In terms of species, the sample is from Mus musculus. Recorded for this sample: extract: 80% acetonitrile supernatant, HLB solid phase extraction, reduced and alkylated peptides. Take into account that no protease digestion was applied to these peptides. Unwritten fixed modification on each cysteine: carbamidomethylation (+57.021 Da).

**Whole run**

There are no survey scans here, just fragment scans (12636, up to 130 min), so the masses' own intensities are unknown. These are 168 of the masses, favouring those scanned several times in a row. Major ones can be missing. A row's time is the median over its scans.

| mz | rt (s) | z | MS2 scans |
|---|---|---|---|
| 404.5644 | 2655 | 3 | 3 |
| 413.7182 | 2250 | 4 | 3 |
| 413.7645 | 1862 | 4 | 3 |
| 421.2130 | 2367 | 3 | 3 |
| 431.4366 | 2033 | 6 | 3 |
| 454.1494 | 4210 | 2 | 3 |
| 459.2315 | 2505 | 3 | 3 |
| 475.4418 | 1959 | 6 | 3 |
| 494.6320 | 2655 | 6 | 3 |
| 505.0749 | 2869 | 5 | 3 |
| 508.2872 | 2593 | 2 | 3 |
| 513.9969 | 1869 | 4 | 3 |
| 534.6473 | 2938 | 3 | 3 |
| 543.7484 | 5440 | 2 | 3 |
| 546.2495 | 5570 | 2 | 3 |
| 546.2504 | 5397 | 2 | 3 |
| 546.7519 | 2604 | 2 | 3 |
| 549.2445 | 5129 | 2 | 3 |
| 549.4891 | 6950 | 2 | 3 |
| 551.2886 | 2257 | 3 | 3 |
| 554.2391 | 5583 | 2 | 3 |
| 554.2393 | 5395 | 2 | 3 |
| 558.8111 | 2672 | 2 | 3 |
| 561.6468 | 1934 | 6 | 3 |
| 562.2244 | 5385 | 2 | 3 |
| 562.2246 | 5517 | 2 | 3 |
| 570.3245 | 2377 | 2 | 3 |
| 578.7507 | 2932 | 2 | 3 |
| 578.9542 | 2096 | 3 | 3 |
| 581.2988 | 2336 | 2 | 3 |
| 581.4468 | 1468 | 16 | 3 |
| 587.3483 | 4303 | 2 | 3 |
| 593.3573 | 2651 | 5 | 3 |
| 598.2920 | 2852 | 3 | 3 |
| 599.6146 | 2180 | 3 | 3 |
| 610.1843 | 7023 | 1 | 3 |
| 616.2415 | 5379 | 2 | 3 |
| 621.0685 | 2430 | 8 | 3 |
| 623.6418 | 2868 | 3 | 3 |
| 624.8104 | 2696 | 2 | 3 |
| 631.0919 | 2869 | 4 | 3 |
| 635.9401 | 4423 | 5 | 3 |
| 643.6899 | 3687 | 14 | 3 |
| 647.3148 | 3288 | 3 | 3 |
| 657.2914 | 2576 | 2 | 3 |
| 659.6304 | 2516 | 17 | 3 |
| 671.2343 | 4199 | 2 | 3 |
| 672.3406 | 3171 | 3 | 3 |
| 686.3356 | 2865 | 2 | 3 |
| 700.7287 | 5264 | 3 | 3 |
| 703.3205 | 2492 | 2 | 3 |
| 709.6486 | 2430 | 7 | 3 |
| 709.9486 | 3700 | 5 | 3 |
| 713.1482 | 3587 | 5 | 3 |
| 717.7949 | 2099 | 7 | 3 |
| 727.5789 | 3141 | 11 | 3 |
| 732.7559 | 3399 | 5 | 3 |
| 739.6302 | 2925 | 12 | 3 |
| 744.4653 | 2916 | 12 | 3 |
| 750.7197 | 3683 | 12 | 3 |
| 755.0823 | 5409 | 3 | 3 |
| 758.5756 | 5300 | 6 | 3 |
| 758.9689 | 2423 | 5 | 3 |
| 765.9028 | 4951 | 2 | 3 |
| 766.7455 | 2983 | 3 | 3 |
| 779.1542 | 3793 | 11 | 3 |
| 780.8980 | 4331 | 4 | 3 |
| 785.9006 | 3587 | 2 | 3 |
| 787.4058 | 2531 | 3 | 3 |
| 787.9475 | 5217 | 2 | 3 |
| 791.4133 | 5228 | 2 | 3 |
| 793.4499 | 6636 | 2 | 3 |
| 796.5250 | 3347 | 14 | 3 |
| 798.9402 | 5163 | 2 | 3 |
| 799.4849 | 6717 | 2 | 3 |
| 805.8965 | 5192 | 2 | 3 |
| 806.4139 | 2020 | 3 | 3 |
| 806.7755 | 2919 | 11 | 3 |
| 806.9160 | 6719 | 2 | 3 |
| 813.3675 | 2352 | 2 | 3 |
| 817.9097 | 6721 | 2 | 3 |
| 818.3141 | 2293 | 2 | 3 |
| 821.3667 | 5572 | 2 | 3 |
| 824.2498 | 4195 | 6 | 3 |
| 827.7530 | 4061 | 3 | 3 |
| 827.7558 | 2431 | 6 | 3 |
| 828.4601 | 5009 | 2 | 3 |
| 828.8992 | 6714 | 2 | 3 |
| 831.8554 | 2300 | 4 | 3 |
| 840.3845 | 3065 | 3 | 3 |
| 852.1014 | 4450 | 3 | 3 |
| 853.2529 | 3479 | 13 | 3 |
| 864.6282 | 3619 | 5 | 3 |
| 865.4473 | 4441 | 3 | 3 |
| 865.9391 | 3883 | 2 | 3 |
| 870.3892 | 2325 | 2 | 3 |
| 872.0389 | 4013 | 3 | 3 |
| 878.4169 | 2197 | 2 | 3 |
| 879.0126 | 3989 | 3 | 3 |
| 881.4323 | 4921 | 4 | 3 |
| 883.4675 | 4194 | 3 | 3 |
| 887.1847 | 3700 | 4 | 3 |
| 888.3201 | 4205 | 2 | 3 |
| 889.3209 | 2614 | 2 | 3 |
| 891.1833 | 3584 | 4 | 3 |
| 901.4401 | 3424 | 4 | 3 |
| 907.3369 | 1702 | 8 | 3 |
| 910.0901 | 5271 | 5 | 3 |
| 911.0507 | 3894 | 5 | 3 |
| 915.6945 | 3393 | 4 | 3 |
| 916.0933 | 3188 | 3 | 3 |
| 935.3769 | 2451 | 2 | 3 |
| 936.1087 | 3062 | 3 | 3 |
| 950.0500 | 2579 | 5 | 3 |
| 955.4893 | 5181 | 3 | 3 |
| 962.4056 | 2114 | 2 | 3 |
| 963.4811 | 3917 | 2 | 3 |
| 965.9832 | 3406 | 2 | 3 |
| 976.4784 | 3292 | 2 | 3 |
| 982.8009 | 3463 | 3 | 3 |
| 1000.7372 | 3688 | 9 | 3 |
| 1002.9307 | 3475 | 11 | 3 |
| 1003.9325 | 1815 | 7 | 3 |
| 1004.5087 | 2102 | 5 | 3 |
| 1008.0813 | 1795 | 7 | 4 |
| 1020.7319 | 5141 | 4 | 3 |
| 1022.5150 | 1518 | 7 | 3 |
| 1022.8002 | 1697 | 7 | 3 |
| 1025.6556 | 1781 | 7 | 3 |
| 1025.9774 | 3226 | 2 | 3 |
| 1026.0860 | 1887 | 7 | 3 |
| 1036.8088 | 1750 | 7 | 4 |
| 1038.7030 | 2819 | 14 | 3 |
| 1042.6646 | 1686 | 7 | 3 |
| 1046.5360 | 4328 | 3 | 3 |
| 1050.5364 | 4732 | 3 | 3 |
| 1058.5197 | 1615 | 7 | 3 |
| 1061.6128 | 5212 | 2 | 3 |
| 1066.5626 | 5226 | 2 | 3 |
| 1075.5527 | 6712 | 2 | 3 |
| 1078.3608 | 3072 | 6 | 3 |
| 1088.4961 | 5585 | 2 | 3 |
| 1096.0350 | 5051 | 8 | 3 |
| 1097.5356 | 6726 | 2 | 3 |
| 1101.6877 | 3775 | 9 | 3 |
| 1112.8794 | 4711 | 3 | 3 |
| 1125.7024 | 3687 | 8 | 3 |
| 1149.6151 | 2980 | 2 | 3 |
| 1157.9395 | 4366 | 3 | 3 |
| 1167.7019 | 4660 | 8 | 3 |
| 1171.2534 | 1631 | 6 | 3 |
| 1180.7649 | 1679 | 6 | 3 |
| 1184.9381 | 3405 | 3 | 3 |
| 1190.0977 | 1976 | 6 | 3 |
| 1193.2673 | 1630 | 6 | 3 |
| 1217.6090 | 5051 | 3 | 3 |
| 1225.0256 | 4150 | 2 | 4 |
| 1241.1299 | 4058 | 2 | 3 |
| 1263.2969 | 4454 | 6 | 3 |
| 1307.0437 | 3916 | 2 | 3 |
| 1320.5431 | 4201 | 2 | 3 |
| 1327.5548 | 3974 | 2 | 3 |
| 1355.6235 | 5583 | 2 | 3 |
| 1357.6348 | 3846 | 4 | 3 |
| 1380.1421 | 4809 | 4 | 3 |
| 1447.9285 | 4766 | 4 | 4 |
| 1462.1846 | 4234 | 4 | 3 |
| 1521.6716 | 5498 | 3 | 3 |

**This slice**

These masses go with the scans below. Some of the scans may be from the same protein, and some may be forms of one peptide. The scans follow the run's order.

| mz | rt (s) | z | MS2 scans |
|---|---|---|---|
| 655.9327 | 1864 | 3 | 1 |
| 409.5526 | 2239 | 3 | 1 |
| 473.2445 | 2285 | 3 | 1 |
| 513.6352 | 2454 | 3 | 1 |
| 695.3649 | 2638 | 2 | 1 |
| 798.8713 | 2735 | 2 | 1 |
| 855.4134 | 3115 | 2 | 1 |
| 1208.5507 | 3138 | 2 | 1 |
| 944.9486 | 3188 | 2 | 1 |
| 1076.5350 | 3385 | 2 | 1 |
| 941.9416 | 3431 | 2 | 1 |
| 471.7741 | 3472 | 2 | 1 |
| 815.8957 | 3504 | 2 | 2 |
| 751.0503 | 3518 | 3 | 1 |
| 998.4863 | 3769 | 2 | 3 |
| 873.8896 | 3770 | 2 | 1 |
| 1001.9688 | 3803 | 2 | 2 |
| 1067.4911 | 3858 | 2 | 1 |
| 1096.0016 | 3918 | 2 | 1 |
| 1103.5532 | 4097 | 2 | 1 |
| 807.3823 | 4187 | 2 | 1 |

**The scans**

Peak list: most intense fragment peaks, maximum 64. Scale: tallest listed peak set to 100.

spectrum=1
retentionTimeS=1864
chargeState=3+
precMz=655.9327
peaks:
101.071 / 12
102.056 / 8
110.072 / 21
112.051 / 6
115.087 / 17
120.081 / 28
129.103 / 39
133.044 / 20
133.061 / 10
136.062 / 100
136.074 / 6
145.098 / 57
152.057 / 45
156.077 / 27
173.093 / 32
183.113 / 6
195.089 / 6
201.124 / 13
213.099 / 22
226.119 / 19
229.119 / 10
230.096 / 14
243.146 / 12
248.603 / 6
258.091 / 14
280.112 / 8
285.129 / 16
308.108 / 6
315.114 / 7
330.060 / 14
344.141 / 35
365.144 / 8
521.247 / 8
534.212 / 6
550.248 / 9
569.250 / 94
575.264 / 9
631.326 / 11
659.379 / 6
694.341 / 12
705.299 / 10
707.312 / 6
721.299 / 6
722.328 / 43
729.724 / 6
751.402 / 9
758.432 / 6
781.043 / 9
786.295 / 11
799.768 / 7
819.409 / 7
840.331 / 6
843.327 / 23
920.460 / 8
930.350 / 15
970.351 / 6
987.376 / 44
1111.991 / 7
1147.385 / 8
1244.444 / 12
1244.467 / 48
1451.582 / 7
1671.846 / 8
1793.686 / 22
ID: TANKCFPCGSGGCPQMGH, probability 99%
Source protein: Pancreatic triacylglycerol lipase (Pnlip, Q6P8U6)
Peaks accounted for: y5 at 569.250, a2 at 145.098, y12 at 1244.467, y10 at 987.376, b6 at 722.328, y3 at 344.141, b2 at 173.093, imm. F at 120.081, y1 at 156.077, y8 at 843.327, y16 at 1793.686, y2 at 213.099, imm. H at 110.072, imm. C(cam) at 133.044, internal PQ at 226.119, y5++ at 285.129, y9 at 930.350, internal PC-CO at 230.096, internal PC at 258.091, imm. Q at 101.071, internal NK at 243.146, y7 at 786.295, b6-NH3 at 705.299, internal NKCF at 550.248, b5 at 575.264, y6++ at 365.144, internal CF-CO at 280.112, internal PCG at 315.114, y15++ at 840.331, y10-NH3 at 970.351, y2-H2O at 195.089, internal CF at 308.108

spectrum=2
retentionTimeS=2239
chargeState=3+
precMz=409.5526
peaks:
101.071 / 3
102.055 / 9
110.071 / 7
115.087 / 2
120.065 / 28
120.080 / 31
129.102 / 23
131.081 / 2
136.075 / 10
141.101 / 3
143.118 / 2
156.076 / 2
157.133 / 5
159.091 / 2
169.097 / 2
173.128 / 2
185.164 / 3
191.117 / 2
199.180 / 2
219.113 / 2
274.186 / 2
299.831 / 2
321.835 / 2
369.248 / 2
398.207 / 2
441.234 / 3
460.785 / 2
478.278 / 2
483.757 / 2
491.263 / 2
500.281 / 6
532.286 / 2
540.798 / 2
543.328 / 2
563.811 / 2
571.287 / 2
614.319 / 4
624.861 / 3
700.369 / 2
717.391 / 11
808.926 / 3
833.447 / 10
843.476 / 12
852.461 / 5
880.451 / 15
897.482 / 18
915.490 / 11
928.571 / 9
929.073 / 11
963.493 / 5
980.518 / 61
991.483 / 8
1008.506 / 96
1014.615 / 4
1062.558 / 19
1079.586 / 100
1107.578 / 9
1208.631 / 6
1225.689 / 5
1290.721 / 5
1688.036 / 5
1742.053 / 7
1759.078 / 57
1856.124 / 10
ID: FARWRYQVT, probability 95%
Source protein: Pancreatic triacylglycerol lipase (Pnlip, Q6P8U6)
Peaks accounted for: y8 at 1079.586, b7 at 1008.506, a7 at 980.518, imm. F at 120.080, y1 at 120.065, y8-NH3 at 1062.558, b6 at 880.451, b5 at 717.391, imm. Y at 136.075, y1-H2O at 102.055, b8 at 1107.578, b7-NH3 at 991.483, a6 at 852.461, imm. Q at 101.071, a2 at 191.117, b5-NH3 at 700.369, imm. W at 159.091, b2 at 219.113

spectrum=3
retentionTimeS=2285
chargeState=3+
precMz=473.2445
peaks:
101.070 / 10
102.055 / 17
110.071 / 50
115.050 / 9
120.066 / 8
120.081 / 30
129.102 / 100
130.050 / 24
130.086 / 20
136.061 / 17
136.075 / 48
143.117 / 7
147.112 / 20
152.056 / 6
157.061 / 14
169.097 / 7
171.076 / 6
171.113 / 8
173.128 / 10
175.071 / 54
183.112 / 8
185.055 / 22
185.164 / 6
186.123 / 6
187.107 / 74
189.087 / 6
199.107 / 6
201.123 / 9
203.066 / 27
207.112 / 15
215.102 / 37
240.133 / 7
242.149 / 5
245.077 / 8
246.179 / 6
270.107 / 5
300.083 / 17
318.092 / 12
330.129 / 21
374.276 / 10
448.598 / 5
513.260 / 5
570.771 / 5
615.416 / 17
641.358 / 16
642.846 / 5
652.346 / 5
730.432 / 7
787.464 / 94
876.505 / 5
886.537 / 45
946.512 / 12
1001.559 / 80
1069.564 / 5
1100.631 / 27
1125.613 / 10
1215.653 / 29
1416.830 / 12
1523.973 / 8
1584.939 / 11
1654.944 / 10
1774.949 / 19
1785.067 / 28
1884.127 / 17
ID: DSDVDVGDLQKVK, probability 99%
Source protein: Pancreatic triacylglycerol lipase (Pnlip, Q6P8U6)
Peaks accounted for: y1-H2O at 129.102, y7 at 787.464, y9 at 1001.559, a2 at 175.071, y8 at 886.537, y11 at 1215.653, y10 at 1100.631, b2 at 203.066, b2-H2O at 185.055, internal DVD at 330.129, y1 at 147.112, y1-NH3 at 130.086, b3-H2O at 300.083, y5 at 615.416, b3 at 318.092, imm. Q at 101.070, y3 at 374.276, y2 at 246.179, y12-H2O++ at 642.846

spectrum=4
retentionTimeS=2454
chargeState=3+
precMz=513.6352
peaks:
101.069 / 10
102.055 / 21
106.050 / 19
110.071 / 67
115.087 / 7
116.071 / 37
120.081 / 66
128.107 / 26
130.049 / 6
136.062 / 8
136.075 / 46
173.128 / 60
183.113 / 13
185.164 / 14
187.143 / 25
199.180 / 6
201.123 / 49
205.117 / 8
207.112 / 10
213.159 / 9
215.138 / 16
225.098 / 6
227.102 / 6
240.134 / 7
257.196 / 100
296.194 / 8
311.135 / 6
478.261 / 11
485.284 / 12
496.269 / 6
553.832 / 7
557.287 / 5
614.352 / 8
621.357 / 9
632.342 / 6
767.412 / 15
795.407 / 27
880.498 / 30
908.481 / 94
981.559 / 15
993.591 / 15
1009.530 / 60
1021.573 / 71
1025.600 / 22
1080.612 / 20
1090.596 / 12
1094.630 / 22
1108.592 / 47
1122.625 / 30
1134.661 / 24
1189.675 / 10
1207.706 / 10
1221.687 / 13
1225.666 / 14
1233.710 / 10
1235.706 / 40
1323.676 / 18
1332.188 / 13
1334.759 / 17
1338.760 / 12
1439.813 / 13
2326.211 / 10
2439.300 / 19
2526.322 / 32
ID: VTLSGQKVTGHILVS, probability 98%
Source protein: Pancreatic triacylglycerol lipase (Pnlip, Q6P8U6)
Peaks accounted for: imm. H at 110.071, a2 at 173.128, b2 at 201.123, b11 at 1108.592, a11 at 1080.612, y1 at 106.050, b13 at 1334.759, y12 at 1225.666, y14 at 1439.813, b12 at 1221.687, b2-H2O at 183.113, y13 at 1338.760, b11-H2O at 1090.596, imm. Q at 101.069, y2 at 205.117, b3-H2O at 296.194

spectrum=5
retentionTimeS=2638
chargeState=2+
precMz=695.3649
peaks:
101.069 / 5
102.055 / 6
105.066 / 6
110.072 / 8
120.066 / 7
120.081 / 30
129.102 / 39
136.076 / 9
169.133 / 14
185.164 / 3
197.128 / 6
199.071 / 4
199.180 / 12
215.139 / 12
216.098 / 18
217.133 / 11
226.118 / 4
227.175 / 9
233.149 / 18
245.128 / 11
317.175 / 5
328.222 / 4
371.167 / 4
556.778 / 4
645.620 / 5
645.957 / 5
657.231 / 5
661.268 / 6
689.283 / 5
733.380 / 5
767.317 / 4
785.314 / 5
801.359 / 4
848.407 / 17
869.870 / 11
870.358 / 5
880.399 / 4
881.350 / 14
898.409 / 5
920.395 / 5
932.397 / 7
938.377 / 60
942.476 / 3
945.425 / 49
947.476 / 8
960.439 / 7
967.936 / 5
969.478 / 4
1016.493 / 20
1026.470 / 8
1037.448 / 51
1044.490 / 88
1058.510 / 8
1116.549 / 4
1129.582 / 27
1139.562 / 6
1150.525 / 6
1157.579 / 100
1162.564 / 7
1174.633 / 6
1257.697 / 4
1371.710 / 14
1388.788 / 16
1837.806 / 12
ID: SQETVREDVLLT, probability 90%
Source protein: Pancreatic triacylglycerol lipase (Pnlip, Q6P8U6)
Peaks accounted for: b10 at 1157.579, b9 at 1044.490, b8 at 945.425, a10 at 1129.582, b2 at 216.098, y2 at 233.149, y2-H2O at 215.139, y1 at 120.066, b10-H2O at 1139.562, y1-H2O at 102.055, y10 at 1174.633, b2-NH3 at 199.071, y3-H2O at 328.222

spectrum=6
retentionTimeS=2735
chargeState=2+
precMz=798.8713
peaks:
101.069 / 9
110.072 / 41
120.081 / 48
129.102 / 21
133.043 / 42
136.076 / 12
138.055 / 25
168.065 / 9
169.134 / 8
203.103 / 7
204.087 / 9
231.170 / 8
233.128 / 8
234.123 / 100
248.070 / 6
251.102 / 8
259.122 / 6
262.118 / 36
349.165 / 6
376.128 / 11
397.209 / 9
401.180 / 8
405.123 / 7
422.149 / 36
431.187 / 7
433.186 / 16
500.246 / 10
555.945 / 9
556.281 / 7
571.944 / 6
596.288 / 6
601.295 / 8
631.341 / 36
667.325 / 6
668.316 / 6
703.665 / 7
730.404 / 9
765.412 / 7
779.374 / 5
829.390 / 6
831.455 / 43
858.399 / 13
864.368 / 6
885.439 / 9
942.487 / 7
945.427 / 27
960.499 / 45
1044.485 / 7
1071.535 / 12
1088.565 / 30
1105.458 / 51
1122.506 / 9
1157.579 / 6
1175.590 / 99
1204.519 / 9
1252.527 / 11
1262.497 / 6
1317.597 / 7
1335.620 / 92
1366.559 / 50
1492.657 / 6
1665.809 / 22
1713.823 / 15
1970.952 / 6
ID: NFCSQETVREDVL, probability 99%
Source protein: Pancreatic triacylglycerol lipase (Pnlip, Q6P8U6)
Peaks accounted for: a2 at 234.123, y10 at 1175.590, y11 at 1335.620, b11 at 1366.559, imm. F at 120.081, y8 at 960.499, y7 at 831.455, imm. C(cam) at 133.043, y5 at 631.341, b3 at 422.149, b2 at 262.118, y9 at 1088.565, y9-NH3 at 1071.535, internal CSQ at 376.128, internal VRED at 500.246, y6 at 730.404, b9 at 1122.506, internal RED at 401.180, y2 at 231.170, y11-H2O at 1317.597, y8-H2O at 942.487, b3-NH3 at 405.123, internal CS at 248.070, y10-H2O at 1157.579, y11++ at 668.316

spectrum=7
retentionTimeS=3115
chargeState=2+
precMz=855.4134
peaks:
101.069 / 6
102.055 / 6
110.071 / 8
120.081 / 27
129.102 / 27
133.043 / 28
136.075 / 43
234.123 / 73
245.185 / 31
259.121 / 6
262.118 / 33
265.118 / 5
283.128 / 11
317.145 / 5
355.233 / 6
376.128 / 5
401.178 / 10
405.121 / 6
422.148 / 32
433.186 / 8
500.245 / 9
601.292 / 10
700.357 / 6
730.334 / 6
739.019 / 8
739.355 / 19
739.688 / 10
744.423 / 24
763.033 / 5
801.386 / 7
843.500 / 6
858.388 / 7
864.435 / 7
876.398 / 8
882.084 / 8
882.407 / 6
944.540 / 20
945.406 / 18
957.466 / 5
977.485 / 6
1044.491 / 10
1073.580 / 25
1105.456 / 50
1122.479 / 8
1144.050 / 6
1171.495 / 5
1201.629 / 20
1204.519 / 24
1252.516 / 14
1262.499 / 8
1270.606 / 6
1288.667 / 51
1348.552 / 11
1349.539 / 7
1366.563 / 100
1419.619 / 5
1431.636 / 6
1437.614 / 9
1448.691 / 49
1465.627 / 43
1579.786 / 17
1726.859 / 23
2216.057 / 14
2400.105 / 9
Against scan 6, this peptide measures about 113.08 Da heavier. Recurring here: that scan's b2, b3 and b11. Moved by the same mass: scan 6's y5 to 744.423 (y6 here), y6 to 843.500 (y7 here), y7 to 944.540 (y8 here), y8 to 1073.580 (y9 here), y9 to 1201.629 (y10 here).
ID: NFCSQETVREDVLL, probability 99%
Source protein: Pancreatic triacylglycerol lipase (Pnlip, Q6P8U6)
Peaks accounted for: b11 at 1366.563, a2 at 234.123, y11 at 1288.667, b9-NH3 at 1105.456, y12 at 1448.691, b12 at 1465.627, b2 at 262.118, b3 at 422.148, y2 at 245.185, imm. C(cam) at 133.043, imm. F at 120.081, y9 at 1073.580, y6 at 744.423, y10 at 1201.629, y8 at 944.540, b11-H2O at 1348.552, internal RED at 401.178, internal VRED at 500.245, b11-NH3 at 1349.539, imm. E at 102.055, imm. Q at 101.069, b3-NH3 at 405.121, y7 at 843.500, internal CSQ at 376.128

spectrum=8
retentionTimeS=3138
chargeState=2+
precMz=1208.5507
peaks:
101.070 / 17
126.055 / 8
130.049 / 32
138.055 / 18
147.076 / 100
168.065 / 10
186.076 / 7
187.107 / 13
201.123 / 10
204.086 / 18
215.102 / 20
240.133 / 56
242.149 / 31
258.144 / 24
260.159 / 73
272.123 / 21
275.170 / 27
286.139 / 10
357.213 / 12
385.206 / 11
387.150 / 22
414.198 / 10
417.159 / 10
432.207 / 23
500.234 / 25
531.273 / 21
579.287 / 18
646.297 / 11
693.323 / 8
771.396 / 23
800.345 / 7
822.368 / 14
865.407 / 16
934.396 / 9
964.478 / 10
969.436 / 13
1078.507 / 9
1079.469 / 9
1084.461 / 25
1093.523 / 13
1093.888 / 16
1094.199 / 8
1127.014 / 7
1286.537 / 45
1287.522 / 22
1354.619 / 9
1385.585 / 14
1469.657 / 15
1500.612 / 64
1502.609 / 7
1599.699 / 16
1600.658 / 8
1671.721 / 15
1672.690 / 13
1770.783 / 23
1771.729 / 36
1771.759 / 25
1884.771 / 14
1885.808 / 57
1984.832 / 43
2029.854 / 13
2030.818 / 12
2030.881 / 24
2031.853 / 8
ID: GSLQPGTSHVNEFDSDVDVGDLQ, probability 99%
Source protein: Pancreatic triacylglycerol lipase (Pnlip, Q6P8U6)
Peaks accounted for: y1 at 147.076, y2 at 260.159, b18 at 1885.808, b3-H2O at 240.133, y1-NH3 at 130.049, y2-H2O at 242.149, b3 at 258.144, y19 at 2030.881, y4 at 432.207, b17 at 1770.783, internal DVGD at 387.150, internal DVG at 272.123, y5 at 531.273, internal DV at 215.102, internal PGTSHV at 579.287, imm. Q at 101.070, b9 at 865.407, b16 at 1671.721, b14 at 1469.657, internal DV-CO at 187.107, y6 at 646.297, internal VGDL at 385.206, y4-H2O at 414.198, b10 at 964.478, internal DSDV at 417.159, internal GDL at 286.139, internal SL at 201.123, b13 at 1354.619, b18-H2O++ at 934.396

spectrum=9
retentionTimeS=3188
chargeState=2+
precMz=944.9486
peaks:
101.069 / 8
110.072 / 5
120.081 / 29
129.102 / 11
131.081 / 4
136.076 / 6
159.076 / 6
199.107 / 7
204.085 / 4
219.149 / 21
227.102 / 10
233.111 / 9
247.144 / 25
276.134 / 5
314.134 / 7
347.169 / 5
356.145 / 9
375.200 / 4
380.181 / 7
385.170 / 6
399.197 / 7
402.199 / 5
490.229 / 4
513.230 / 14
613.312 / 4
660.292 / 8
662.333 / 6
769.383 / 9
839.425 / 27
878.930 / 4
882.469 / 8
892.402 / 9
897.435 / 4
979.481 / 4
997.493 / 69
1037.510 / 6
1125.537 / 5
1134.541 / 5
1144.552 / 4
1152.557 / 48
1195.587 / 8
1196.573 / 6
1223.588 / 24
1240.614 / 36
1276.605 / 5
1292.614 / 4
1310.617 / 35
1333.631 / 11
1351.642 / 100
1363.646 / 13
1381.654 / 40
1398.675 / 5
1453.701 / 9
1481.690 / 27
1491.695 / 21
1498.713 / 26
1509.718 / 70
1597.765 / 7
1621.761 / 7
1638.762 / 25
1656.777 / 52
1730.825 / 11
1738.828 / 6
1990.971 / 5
ID: GTPEEVRLDPTDAQFVD, probability 99%
Source protein: Pancreatic triacylglycerol lipase (Pnlip, Q6P8U6)
Peaks accounted for: b14 at 1509.718, b9 at 997.493, b15 at 1656.777, b13 at 1381.654, b12 at 1310.617, imm. F at 120.081, b15-H2O at 1638.762, internal FV at 247.144, b14-H2O at 1491.695, internal FV-CO at 219.149, internal PTDAQ at 513.230, b13-H2O at 1363.646, y15 at 1730.825, internal PE at 227.102, internal PEE at 356.145, y8 at 892.402, y2 at 233.111, b7 at 769.383, b8 at 882.469, b11 at 1195.587, internal DPT at 314.134, y3 at 380.181, internal TP at 199.107, b4 at 385.170, b2 at 159.076, b16-NH3 at 1738.828, internal AQF at 347.169, internal QF at 276.134, y11 at 1276.605, b12-H2O at 1292.614, y4-H2O at 490.229, a2 at 131.081, b9-H2O at 979.481, internal QFV at 375.200

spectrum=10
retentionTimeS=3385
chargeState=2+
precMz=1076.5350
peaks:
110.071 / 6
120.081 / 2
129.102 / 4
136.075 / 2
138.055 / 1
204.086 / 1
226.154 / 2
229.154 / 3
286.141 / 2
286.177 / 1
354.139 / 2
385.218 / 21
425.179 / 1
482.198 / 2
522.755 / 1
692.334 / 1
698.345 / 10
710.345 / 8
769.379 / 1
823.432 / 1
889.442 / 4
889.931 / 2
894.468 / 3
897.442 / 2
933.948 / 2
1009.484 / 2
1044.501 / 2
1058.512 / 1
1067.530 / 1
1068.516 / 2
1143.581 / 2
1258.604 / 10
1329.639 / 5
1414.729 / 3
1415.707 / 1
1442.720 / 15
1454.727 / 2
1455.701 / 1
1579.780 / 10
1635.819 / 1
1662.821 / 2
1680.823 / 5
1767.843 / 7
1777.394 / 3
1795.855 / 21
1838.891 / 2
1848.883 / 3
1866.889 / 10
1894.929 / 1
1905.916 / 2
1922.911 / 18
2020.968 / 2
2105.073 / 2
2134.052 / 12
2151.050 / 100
ID: RLDPTDAQFVDAIHTDAGPI, probability 99%
Source protein: Pancreatic triacylglycerol lipase (Pnlip, Q6P8U6)
Peaks accounted for: b3 at 385.218, b16 at 1795.855, b13 at 1442.720, b14 at 1579.780, b6 at 698.345, b11 at 1258.604, b17 at 1866.889, y7 at 710.345, y17 at 1767.843, imm. H at 110.071, b15 at 1680.823, b12 at 1329.639, y2 at 229.154, y9 at 894.468, b17-H2O at 1848.883, a13 at 1414.729, y14 at 1454.727, b19 at 2020.968, b18-H2O at 1905.916, b10 at 1143.581, b8 at 897.442, a17 at 1838.891, b15-H2O at 1662.821, b9 at 1044.501, b17++ at 933.948, imm. F at 120.081, y10 at 1009.484, internal VDA at 286.141, internal HTD at 354.139, y8 at 823.432, b7 at 769.379, y7-H2O at 692.334, internal HTDA at 425.179, prec-H2O++ at 1067.530, y3 at 286.177

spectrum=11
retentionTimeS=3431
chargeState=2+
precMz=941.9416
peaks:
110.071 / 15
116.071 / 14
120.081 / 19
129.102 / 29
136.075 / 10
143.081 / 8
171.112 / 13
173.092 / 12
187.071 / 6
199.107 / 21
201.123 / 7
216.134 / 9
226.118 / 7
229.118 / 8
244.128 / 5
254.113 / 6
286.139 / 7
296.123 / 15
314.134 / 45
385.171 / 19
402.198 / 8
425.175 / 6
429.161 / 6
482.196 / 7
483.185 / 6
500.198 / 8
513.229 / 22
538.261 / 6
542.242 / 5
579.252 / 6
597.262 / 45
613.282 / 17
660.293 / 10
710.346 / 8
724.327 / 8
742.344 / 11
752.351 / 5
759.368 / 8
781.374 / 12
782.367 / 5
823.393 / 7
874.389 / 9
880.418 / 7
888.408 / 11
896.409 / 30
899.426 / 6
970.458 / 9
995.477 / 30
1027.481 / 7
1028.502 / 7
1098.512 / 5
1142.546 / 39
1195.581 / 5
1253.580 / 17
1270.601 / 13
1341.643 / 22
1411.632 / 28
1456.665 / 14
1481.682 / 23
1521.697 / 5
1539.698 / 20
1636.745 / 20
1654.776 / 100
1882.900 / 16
ID: LDPTDAQFVDAIHTDAGP, probability 99%
Source protein: Pancreatic triacylglycerol lipase (Pnlip, Q6P8U6)
Peaks accounted for: y16 at 1654.776, y6 at 597.262, internal DPT at 314.134, y11 at 1142.546, y9 at 896.409, y10 at 995.477, internal PTDAQ at 513.229, y13 at 1341.643, internal PT at 199.107, y16-H2O at 1636.745, y15-H2O at 1539.698, imm. F at 120.081, internal PTDA at 385.171, b6 at 613.282, y12-NH3 at 1253.580, imm. H at 110.071, internal DPT-H2O at 296.123, y14 at 1456.665, y1 at 116.071, internal PT-CO at 171.112, y12 at 1270.601, y2 at 173.092, b8 at 888.408, internal PTDAQF at 660.293, b9-NH3 at 970.458, y7 at 710.346, b2 at 229.118, y3-H2O at 226.118, internal VDA at 286.139, a2 at 201.123, internal DPTD at 429.161, internal HTDA at 425.175, internal DA at 187.071, y6-H2O at 579.252, y3 at 244.128, b5 at 542.242

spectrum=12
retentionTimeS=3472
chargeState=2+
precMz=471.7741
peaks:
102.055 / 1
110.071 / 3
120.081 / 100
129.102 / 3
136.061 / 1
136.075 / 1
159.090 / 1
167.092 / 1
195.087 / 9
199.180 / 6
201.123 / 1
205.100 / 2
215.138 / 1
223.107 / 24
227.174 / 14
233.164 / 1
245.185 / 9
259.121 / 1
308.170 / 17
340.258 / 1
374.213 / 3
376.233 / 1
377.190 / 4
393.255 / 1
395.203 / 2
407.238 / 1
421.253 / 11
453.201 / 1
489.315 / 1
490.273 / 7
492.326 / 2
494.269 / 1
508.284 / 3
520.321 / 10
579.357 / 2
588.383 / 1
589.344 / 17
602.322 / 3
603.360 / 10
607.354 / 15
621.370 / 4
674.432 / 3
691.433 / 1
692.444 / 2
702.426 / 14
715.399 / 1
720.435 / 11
ID: GHILVSLFG, probability 95%
Source protein: Pancreatic triacylglycerol lipase (Pnlip, Q6P8U6)
Peaks accounted for: imm. F at 120.081, y2 at 223.107, b6-H2O at 589.344, b3 at 308.170, b6 at 607.354, internal IL at 227.174, b7-H2O at 702.426, b7 at 720.435, b4 at 421.253, b5 at 520.321, b2 at 195.087, internal IL-CO at 199.180, imm. H at 110.071, a7 at 692.444, a6 at 579.357, a5 at 492.326, internal SL at 201.123, a2 at 167.092

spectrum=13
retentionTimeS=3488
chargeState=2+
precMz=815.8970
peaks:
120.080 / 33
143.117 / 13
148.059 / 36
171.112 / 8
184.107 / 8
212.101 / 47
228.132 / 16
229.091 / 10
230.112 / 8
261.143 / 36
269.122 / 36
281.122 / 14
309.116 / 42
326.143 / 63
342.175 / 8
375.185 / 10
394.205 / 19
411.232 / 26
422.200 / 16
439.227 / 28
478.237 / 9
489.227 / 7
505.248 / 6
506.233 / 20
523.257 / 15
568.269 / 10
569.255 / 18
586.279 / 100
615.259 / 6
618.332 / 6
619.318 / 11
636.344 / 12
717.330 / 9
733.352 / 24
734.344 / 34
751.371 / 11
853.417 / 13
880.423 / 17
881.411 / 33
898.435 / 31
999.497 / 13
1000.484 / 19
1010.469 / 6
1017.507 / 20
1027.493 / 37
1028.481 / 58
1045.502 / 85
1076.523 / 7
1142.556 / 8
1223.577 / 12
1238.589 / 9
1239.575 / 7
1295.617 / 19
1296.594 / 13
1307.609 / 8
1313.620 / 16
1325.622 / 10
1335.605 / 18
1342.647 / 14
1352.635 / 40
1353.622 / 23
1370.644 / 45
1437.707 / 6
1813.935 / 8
ID: QTVGHLDFFPNGGIE, probability 99%
Source protein: Pancreatic triacylglycerol lipase (Pnlip, Q6P8U6)
Peaks accounted for: y6 at 586.279, b9 at 1045.502, internal PNGG at 326.143, b9-NH3 at 1028.481, b2-H2O at 212.101, b13 at 1370.644, b13-H2O at 1352.635, b9-H2O at 1027.493, internal PNG at 269.122, y2 at 261.143, y1 at 148.059, b7-NH3 at 734.344, imm. F at 120.080, b8-NH3 at 881.411, b8 at 898.435, internal PNGGI at 439.227, y7 at 733.352, b13-NH3 at 1353.622, b5-NH3 at 506.233, a9 at 1017.507, b12-H2O at 1295.617, y6-NH3 at 569.255, y8 at 880.423, internal GGI at 228.132, b12 at 1313.620, b5 at 523.257, a13 at 1342.647, b12-NH3 at 1296.594, internal GI-CO at 143.117, b6 at 636.344, b6-NH3 at 619.318, b7 at 751.371, y4 at 375.185, internal NGG at 229.091, y6-H2O at 568.269, b11-H2O at 1238.589, internal NGGI at 342.175, internal GI at 171.112, b2 at 230.112, b10 at 1142.556, b11-NH3 at 1239.575, y5 at 489.227, b5-H2O at 505.248, b6-H2O at 618.332

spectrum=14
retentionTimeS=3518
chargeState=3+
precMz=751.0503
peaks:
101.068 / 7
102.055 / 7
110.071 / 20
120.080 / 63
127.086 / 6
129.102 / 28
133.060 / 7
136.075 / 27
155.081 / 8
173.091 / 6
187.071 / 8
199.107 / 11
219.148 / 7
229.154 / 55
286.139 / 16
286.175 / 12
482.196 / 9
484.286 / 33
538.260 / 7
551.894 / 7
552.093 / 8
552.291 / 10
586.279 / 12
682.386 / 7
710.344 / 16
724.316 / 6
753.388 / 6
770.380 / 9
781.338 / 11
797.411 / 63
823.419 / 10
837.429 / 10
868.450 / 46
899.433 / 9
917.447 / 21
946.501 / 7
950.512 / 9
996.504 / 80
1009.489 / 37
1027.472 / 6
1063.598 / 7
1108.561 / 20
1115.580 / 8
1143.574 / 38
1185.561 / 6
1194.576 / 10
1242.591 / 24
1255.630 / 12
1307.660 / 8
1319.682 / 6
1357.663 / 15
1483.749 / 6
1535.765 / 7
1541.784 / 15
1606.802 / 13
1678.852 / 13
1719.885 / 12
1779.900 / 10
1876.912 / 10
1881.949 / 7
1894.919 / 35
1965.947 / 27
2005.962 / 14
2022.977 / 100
Relative to scan 10, this peptide measures about 99.07 Da heavier. Recurring here: that scan's y2, y3, y7, y8 and y10. Moved by the same mass: scan 10's b3 to 484.286 (b4 here), b6 to 797.411 (b7 here), b7 to 868.450 (b8 here), b8 to 996.504 (b9 here), b9 to 1143.574 (b10 here).
ID: VRLDPTDAQFVDAIHTDAGPI, probability 99%
Source protein: Pancreatic triacylglycerol lipase (Pnlip, Q6P8U6)
Peaks accounted for: b19 at 2022.977, b9 at 996.504, b2-NH3++ at 120.080, b7 at 797.411, y2 at 229.154, b8 at 868.450, b10 at 1143.574, y10 at 1009.489, b17 at 1894.919, b4 at 484.286, b18 at 1965.947, imm. H at 110.071, y11 at 1108.561, internal VDA at 286.139, y7 at 710.344, b14 at 1541.784, b12 at 1357.663, b19-NH3 at 2005.962, b15 at 1678.852, y12 at 1255.630, y3 at 286.175, internal PT at 199.107, b17-H2O at 1876.912, y8 at 823.419, b16 at 1779.900, internal GP at 155.081, a10 at 1115.580, internal DA at 187.071, b6 at 682.386, internal GP-CO at 127.086

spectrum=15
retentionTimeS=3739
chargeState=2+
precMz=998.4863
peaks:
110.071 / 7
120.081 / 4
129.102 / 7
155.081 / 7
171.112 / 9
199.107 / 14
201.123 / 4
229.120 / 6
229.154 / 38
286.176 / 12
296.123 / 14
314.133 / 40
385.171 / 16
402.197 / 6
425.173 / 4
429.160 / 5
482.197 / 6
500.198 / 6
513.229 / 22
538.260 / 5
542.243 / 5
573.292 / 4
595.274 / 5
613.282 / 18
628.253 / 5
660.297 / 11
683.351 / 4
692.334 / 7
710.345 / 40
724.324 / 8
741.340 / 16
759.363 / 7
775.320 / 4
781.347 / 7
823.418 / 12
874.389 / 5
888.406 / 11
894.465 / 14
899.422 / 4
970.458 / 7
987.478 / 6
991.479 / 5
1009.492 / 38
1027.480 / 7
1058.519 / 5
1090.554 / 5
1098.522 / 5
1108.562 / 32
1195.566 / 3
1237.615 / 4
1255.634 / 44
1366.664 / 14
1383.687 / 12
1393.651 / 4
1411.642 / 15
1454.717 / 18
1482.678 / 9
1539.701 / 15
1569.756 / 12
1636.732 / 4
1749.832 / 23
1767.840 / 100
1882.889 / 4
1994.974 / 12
Relative to scan 11, this peptide measures about 113.09 Da heavier. Shared peaks include that scan's b2, b5, b6 and b8. Moved by the same mass: scan 11's y1 to 229.154 (y2 here), y2 to 286.176 (y3 here), y6 to 710.345 (y7 here), y9 to 1009.492 (y10 here), y10 to 1108.562 (y11 here).
ID: LDPTDAQFVDAIHTDAGPI, probability 99%
Source protein: Pancreatic triacylglycerol lipase (Pnlip, Q6P8U6)
Peaks accounted for: y12 at 1255.634, y7 at 710.345, internal DPT at 314.133, y2 at 229.154, y10 at 1009.492, y11 at 1108.562, internal PTDAQ at 513.229, y14 at 1454.717, b6 at 613.282, internal PTDA at 385.171, b7 at 741.340, y9 at 894.465, y13-NH3 at 1366.664, internal PT at 199.107, internal DPT-H2O at 296.123, y13 at 1383.687, y15 at 1569.756, y3 at 286.176, b8 at 888.406, internal PTDAQF at 660.297, internal PT-CO at 171.112, b9-NH3 at 970.458, y7-H2O at 692.334, imm. H at 110.071, internal GP at 155.081, b9 at 987.478, b2 at 229.120, internal DPTD at 429.160, y10-H2O at 991.479, b5 at 542.243, y11-H2O at 1090.554, b6-H2O at 595.274, a2 at 201.123, y6 at 573.292, y12-H2O at 1237.615, imm. F at 120.081, y18 at 1882.889

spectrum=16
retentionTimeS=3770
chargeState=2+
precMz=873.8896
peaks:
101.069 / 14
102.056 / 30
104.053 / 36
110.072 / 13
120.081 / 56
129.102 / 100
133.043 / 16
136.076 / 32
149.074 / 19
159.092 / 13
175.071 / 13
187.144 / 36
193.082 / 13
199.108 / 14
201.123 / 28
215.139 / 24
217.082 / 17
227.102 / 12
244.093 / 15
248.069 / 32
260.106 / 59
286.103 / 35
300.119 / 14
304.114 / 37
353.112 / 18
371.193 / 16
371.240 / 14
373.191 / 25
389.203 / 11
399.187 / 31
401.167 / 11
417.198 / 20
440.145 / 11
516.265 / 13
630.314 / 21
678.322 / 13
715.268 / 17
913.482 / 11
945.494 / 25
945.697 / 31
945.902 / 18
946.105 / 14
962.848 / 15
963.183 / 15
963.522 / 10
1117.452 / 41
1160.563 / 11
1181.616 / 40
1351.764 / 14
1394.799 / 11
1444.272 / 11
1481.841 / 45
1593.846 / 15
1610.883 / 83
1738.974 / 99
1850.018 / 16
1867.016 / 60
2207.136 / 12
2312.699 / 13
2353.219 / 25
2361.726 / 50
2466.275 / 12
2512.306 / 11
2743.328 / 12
ID: TDSIVNPTGFAGFSCSS, probability 99%
Source protein: Pancreatic triacylglycerol lipase (Pnlip, Q6P8U6)
Peaks accounted for: imm. F at 120.081, y11 at 1117.452, b3 at 304.114, b3-H2O at 286.103, b4-H2O at 399.187, b6 at 630.314, b4 at 417.198, y3 at 353.112, b2 at 217.082, y7 at 715.268, imm. C(cam) at 133.043, y2 at 193.082, b5 at 516.265, y2-H2O at 175.071, a4 at 389.203, y4 at 440.145, b12 at 1160.563

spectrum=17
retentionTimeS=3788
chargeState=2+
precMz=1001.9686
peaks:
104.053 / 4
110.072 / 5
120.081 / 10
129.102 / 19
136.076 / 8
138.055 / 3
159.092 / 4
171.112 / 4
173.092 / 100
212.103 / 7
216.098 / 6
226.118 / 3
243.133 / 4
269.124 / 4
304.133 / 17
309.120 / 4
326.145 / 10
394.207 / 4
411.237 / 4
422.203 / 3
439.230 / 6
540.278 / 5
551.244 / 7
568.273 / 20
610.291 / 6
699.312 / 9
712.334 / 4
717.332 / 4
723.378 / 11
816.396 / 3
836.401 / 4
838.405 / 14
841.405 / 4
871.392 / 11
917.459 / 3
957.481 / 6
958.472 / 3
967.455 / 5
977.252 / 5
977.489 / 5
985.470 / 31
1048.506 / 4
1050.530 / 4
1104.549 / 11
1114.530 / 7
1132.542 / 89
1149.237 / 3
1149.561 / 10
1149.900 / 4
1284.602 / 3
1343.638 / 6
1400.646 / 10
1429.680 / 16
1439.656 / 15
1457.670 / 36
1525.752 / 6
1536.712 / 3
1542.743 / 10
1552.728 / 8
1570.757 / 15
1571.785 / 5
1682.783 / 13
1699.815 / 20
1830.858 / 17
ID: SQTVGHLDFFPNGGIEMPG, probability 99%
Source protein: Pancreatic triacylglycerol lipase (Pnlip, Q6P8U6)
Peaks accounted for: y2 at 173.092, b10 at 1132.542, b14 at 1457.670, b9 at 985.470, internal PNGGIE at 568.273, b16 at 1699.815, b17 at 1830.858, y3 at 304.133, a14 at 1429.680, b14-H2O at 1439.656, b15 at 1570.757, b8 at 838.405, b16-NH3 at 1682.783, y9 at 871.392, a10 at 1104.549, b7 at 723.378, internal PNGG at 326.145, imm. F at 120.081, b13 at 1400.646, b15-H2O at 1552.728, b10-H2O at 1114.530, internal PN at 212.103, internal PNGGI at 439.230, b6 at 610.291, b2 at 216.098, b12 at 1343.638, a9 at 957.481, b9-H2O at 967.455, imm. H at 110.072, internal PNG at 269.124, internal IE at 243.133, imm. M at 104.053, internal GI at 171.112, b16-H2O++ at 841.405, y18++ at 958.472

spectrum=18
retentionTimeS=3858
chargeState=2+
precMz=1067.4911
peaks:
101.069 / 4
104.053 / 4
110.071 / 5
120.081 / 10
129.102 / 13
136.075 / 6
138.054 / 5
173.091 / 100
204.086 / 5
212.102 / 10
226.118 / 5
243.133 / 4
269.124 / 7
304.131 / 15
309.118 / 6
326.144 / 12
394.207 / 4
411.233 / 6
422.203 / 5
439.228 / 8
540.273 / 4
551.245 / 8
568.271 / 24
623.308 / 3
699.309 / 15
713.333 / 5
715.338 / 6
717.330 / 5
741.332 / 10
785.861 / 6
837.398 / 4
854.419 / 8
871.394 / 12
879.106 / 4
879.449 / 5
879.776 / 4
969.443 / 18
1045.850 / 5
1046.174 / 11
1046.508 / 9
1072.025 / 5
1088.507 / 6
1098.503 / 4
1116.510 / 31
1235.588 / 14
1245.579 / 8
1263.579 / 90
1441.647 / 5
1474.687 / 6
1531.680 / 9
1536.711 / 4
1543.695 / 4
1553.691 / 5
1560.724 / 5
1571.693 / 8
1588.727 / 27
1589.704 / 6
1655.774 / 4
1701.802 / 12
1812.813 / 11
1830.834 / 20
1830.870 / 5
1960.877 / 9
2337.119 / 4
Against scan 17, this peptide measures about 131.04 Da heavier. Shared peaks include that scan's y2, y3 and y9. Shifted by that mass: scan 17's b6 to 741.332 (b7 here), b7 to 854.419 (b8 here), b8 to 969.443 (b9 here), b9 to 1116.510 (b10 here), b10 to 1263.579 (b11 here).
ID: MSQTVGHLDFFPNGGIEMPG, probability 99%
Source protein: Pancreatic triacylglycerol lipase (Pnlip, Q6P8U6)
Peaks accounted for: y2 at 173.091, b11 at 1263.579, b10 at 1116.510, b15 at 1588.727, internal PNGGIE at 568.271, b17 at 1830.834, b9 at 969.443, y3 at 304.131, a11 at 1235.588, y9 at 871.394, internal PNGG at 326.144, b16 at 1701.802, imm. F at 120.081, internal PN at 212.102, b7 at 741.332, b11-H2O at 1245.579, internal PNGGI at 439.228, b8 at 854.419, b15-NH3 at 1571.693, internal PNG at 269.124, b15-H2O++ at 785.861, imm. H at 110.071, a15 at 1560.724, a7 at 713.333, internal IE at 243.133, b10-H2O at 1098.503, imm. Q at 101.069, imm. M at 104.053

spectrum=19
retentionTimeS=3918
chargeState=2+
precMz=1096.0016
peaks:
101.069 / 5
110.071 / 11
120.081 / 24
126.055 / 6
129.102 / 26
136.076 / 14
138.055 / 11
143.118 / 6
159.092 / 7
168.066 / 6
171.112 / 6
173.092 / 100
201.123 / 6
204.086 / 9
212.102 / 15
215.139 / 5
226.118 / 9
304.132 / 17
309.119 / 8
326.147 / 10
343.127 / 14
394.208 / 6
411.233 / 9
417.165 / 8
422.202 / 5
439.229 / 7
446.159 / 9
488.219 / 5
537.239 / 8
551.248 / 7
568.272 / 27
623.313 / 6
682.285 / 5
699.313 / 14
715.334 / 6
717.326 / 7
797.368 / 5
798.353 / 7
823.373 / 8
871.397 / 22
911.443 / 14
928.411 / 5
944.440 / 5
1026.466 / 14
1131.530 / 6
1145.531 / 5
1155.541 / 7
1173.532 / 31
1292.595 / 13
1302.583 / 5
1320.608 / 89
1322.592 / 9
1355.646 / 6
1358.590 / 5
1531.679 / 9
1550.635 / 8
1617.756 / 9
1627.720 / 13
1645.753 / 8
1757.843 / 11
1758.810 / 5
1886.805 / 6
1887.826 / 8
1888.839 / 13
Against scan 18, the neutral mass is about 57.02 Da heavier. The peaks in common include that scan's y2, y3 and y9. Moved by the same mass: scan 18's b7 to 798.353 (b8 here), b8 to 911.443 (b9 here), b9 to 1026.466 (b10 here), b10 to 1173.532 (b11 here), b11 to 1320.608 (b12 here).
ID: GMSQTVGHLDFFPNGGIEMPG, probability 99%
Source protein: Pancreatic triacylglycerol lipase (Pnlip, Q6P8U6)
Peaks accounted for: y2 at 173.092, b12 at 1320.608, b11 at 1173.532, internal PNGGIE at 568.272, imm. F at 120.081, y9 at 871.397, y3 at 304.132, internal PN at 212.102, b10 at 1026.466, b9 at 911.443, b16-H2O at 1627.720, imm. H at 110.071, internal PNGG at 326.147, b14 at 1531.679, a16 at 1617.756, b16 at 1645.753, b16++ at 823.373, b8 at 798.353, b11-H2O at 1155.541, internal PNGGI at 439.229, internal GI-CO at 143.118, internal GI at 171.112, internal TV at 201.123, b18++ at 944.440, imm. Q at 101.069, b12-H2O at 1302.583, b17 at 1758.810

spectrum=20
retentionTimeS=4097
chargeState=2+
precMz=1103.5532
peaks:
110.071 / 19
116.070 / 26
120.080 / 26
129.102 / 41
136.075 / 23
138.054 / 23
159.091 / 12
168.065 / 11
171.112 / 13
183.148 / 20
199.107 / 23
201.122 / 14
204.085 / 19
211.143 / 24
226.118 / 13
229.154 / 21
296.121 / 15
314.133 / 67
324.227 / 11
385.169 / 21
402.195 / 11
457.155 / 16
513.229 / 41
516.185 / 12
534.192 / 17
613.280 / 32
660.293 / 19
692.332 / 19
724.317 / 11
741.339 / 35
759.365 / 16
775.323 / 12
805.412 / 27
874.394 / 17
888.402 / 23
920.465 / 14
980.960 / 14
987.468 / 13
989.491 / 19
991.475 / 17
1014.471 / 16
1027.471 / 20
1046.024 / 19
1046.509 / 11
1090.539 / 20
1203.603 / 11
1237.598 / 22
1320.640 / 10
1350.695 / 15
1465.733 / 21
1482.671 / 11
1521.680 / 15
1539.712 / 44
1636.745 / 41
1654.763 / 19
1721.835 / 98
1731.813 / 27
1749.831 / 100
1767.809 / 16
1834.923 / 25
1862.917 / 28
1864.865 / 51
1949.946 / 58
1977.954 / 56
Compared with scan 15, the neutral mass is about 210.13 Da heavier. Shared peaks include that scan's b6, b7, b8 and b9.
ID: LDPTDAQFVDAIHTDAGPIIP, probability 90%
Source protein: Pancreatic triacylglycerol lipase (Pnlip, Q6P8U6)
Peaks accounted for: internal DPT at 314.133, a19 at 1949.946, b19 at 1977.954, b18 at 1864.865, internal PTDAQ at 513.229, b7 at 741.339, b6 at 613.280, y18-H2O at 1862.917, imm. F at 120.080, y1 at 116.070, y2-H2O at 211.143, b8 at 888.402, y2 at 229.154, internal PTDA at 385.169, b20++ at 1046.024, imm. H at 110.071, internal PTDAQF at 660.293, b17 at 1767.809, internal DPT-H2O at 296.121, b19-NH3++ at 980.960, a2 at 201.122, b9 at 987.468, internal AGP at 226.118, y3-H2O at 324.227, b7-NH3 at 724.317

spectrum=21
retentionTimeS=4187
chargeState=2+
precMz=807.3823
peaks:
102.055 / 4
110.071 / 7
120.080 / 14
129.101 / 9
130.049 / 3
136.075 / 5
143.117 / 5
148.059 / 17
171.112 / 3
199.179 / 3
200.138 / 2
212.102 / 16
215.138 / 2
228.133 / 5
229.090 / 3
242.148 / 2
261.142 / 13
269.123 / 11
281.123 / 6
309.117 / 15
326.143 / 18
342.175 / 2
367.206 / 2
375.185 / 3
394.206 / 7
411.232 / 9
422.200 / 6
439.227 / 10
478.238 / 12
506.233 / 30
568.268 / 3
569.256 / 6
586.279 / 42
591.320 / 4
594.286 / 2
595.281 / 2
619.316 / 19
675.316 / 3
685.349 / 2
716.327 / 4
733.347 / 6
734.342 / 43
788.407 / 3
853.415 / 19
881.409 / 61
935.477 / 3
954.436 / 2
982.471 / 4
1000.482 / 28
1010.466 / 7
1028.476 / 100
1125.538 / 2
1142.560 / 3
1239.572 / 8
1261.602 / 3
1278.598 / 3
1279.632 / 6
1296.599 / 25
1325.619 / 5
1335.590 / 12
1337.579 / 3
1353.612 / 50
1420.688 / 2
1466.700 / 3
Compared with scan 13, this peptide measures about 17.03 Da lighter. The peaks in common include that scan's y1, y2, y4, y6 and y7. Shifted by that mass: that scan's b5 to 506.233, b6 to 619.316, b7 to 734.342, b8 to 881.409, b9 to 1028.476.
ID: (pyro)-QTVGHLDFFPNGGIE, probability 99%
Source protein: Pancreatic triacylglycerol lipase (Pnlip, Q6P8U6)
Peaks accounted for: b9 at 1028.476, b8 at 881.409, b13 at 1353.612, b7 at 734.342, y6 at 586.279, b5 at 506.233, a9 at 1000.482, b12 at 1296.599, b6 at 619.316, a8 at 853.415, internal PNGG at 326.143, y1 at 148.059, internal PN at 212.102, imm. F at 120.080, y2 at 261.142, a5 at 478.238, internal PNG at 269.123, internal PNGGI at 439.227, b11 at 1239.572, b9-H2O at 1010.466, imm. H at 110.071, y7 at 733.347, y6-NH3 at 569.256, internal GI-CO at 143.117, internal GGI at 228.133, a13 at 1325.619, a6 at 591.320, b7-H2O at 716.327, imm. E at 102.055, y6-H2O at 568.268, y1-H2O at 130.049, internal GI at 171.112, internal NGG at 229.090, b14 at 1466.700, y4 at 375.185, internal NGGI at 342.175, b10 at 1125.538

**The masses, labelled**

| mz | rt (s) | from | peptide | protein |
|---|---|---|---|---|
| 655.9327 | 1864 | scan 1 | TANKCFPCGSGGCPQMGH | Pnlip |
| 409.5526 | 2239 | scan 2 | FARWRYQVT | Pnlip |
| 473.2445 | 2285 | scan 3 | DSDVDVGDLQKVK | Pnlip |
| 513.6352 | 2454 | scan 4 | VTLSGQKVTGHILVS | Pnlip |
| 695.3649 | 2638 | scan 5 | SQETVREDVLLT | Pnlip |
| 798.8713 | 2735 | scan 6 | NFCSQETVREDVL | Pnlip |
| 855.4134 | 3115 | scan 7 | NFCSQETVREDVLL | Pnlip |
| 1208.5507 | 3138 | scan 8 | GSLQPGTSHVNEFDSDVDVGDLQ | Pnlip |
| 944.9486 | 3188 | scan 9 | GTPEEVRLDPTDAQFVD | Pnlip |
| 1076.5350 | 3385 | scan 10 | RLDPTDAQFVDAIHTDAGPI | Pnlip |
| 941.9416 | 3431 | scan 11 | LDPTDAQFVDAIHTDAGP | Pnlip |
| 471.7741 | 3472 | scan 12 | GHILVSLFG | Pnlip |
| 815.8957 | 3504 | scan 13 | QTVGHLDFFPNGGIE | Pnlip |
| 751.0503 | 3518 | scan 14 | VRLDPTDAQFVDAIHTDAGPI | Pnlip |
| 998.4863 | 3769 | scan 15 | LDPTDAQFVDAIHTDAGPI | Pnlip |
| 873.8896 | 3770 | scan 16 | TDSIVNPTGFAGFSCSS | Pnlip |
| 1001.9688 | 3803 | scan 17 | SQTVGHLDFFPNGGIEMPG | Pnlip |
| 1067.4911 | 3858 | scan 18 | MSQTVGHLDFFPNGGIEMPG | Pnlip |
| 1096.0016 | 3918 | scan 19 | GMSQTVGHLDFFPNGGIEMPG | Pnlip |
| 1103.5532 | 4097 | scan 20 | LDPTDAQFVDAIHTDAGPIIP | Pnlip |
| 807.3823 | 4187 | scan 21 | (pyro)-QTVGHLDFFPNGGIE | Pnlip |

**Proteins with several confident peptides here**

- Scans 1, 2, 3, 4, 5, 6, 7, 8, 9, 10, 11, 12, 13, 14, 15, 16, 17, 18, 19, 20 and 21: 20 peptides of Pancreatic triacylglycerol lipase (Pnlip, Q6P8U6). These scans cover residues 201-228, 233-253, 288-304, 309-326, 352-378, 391-416 and 447-461 of its 465 residues.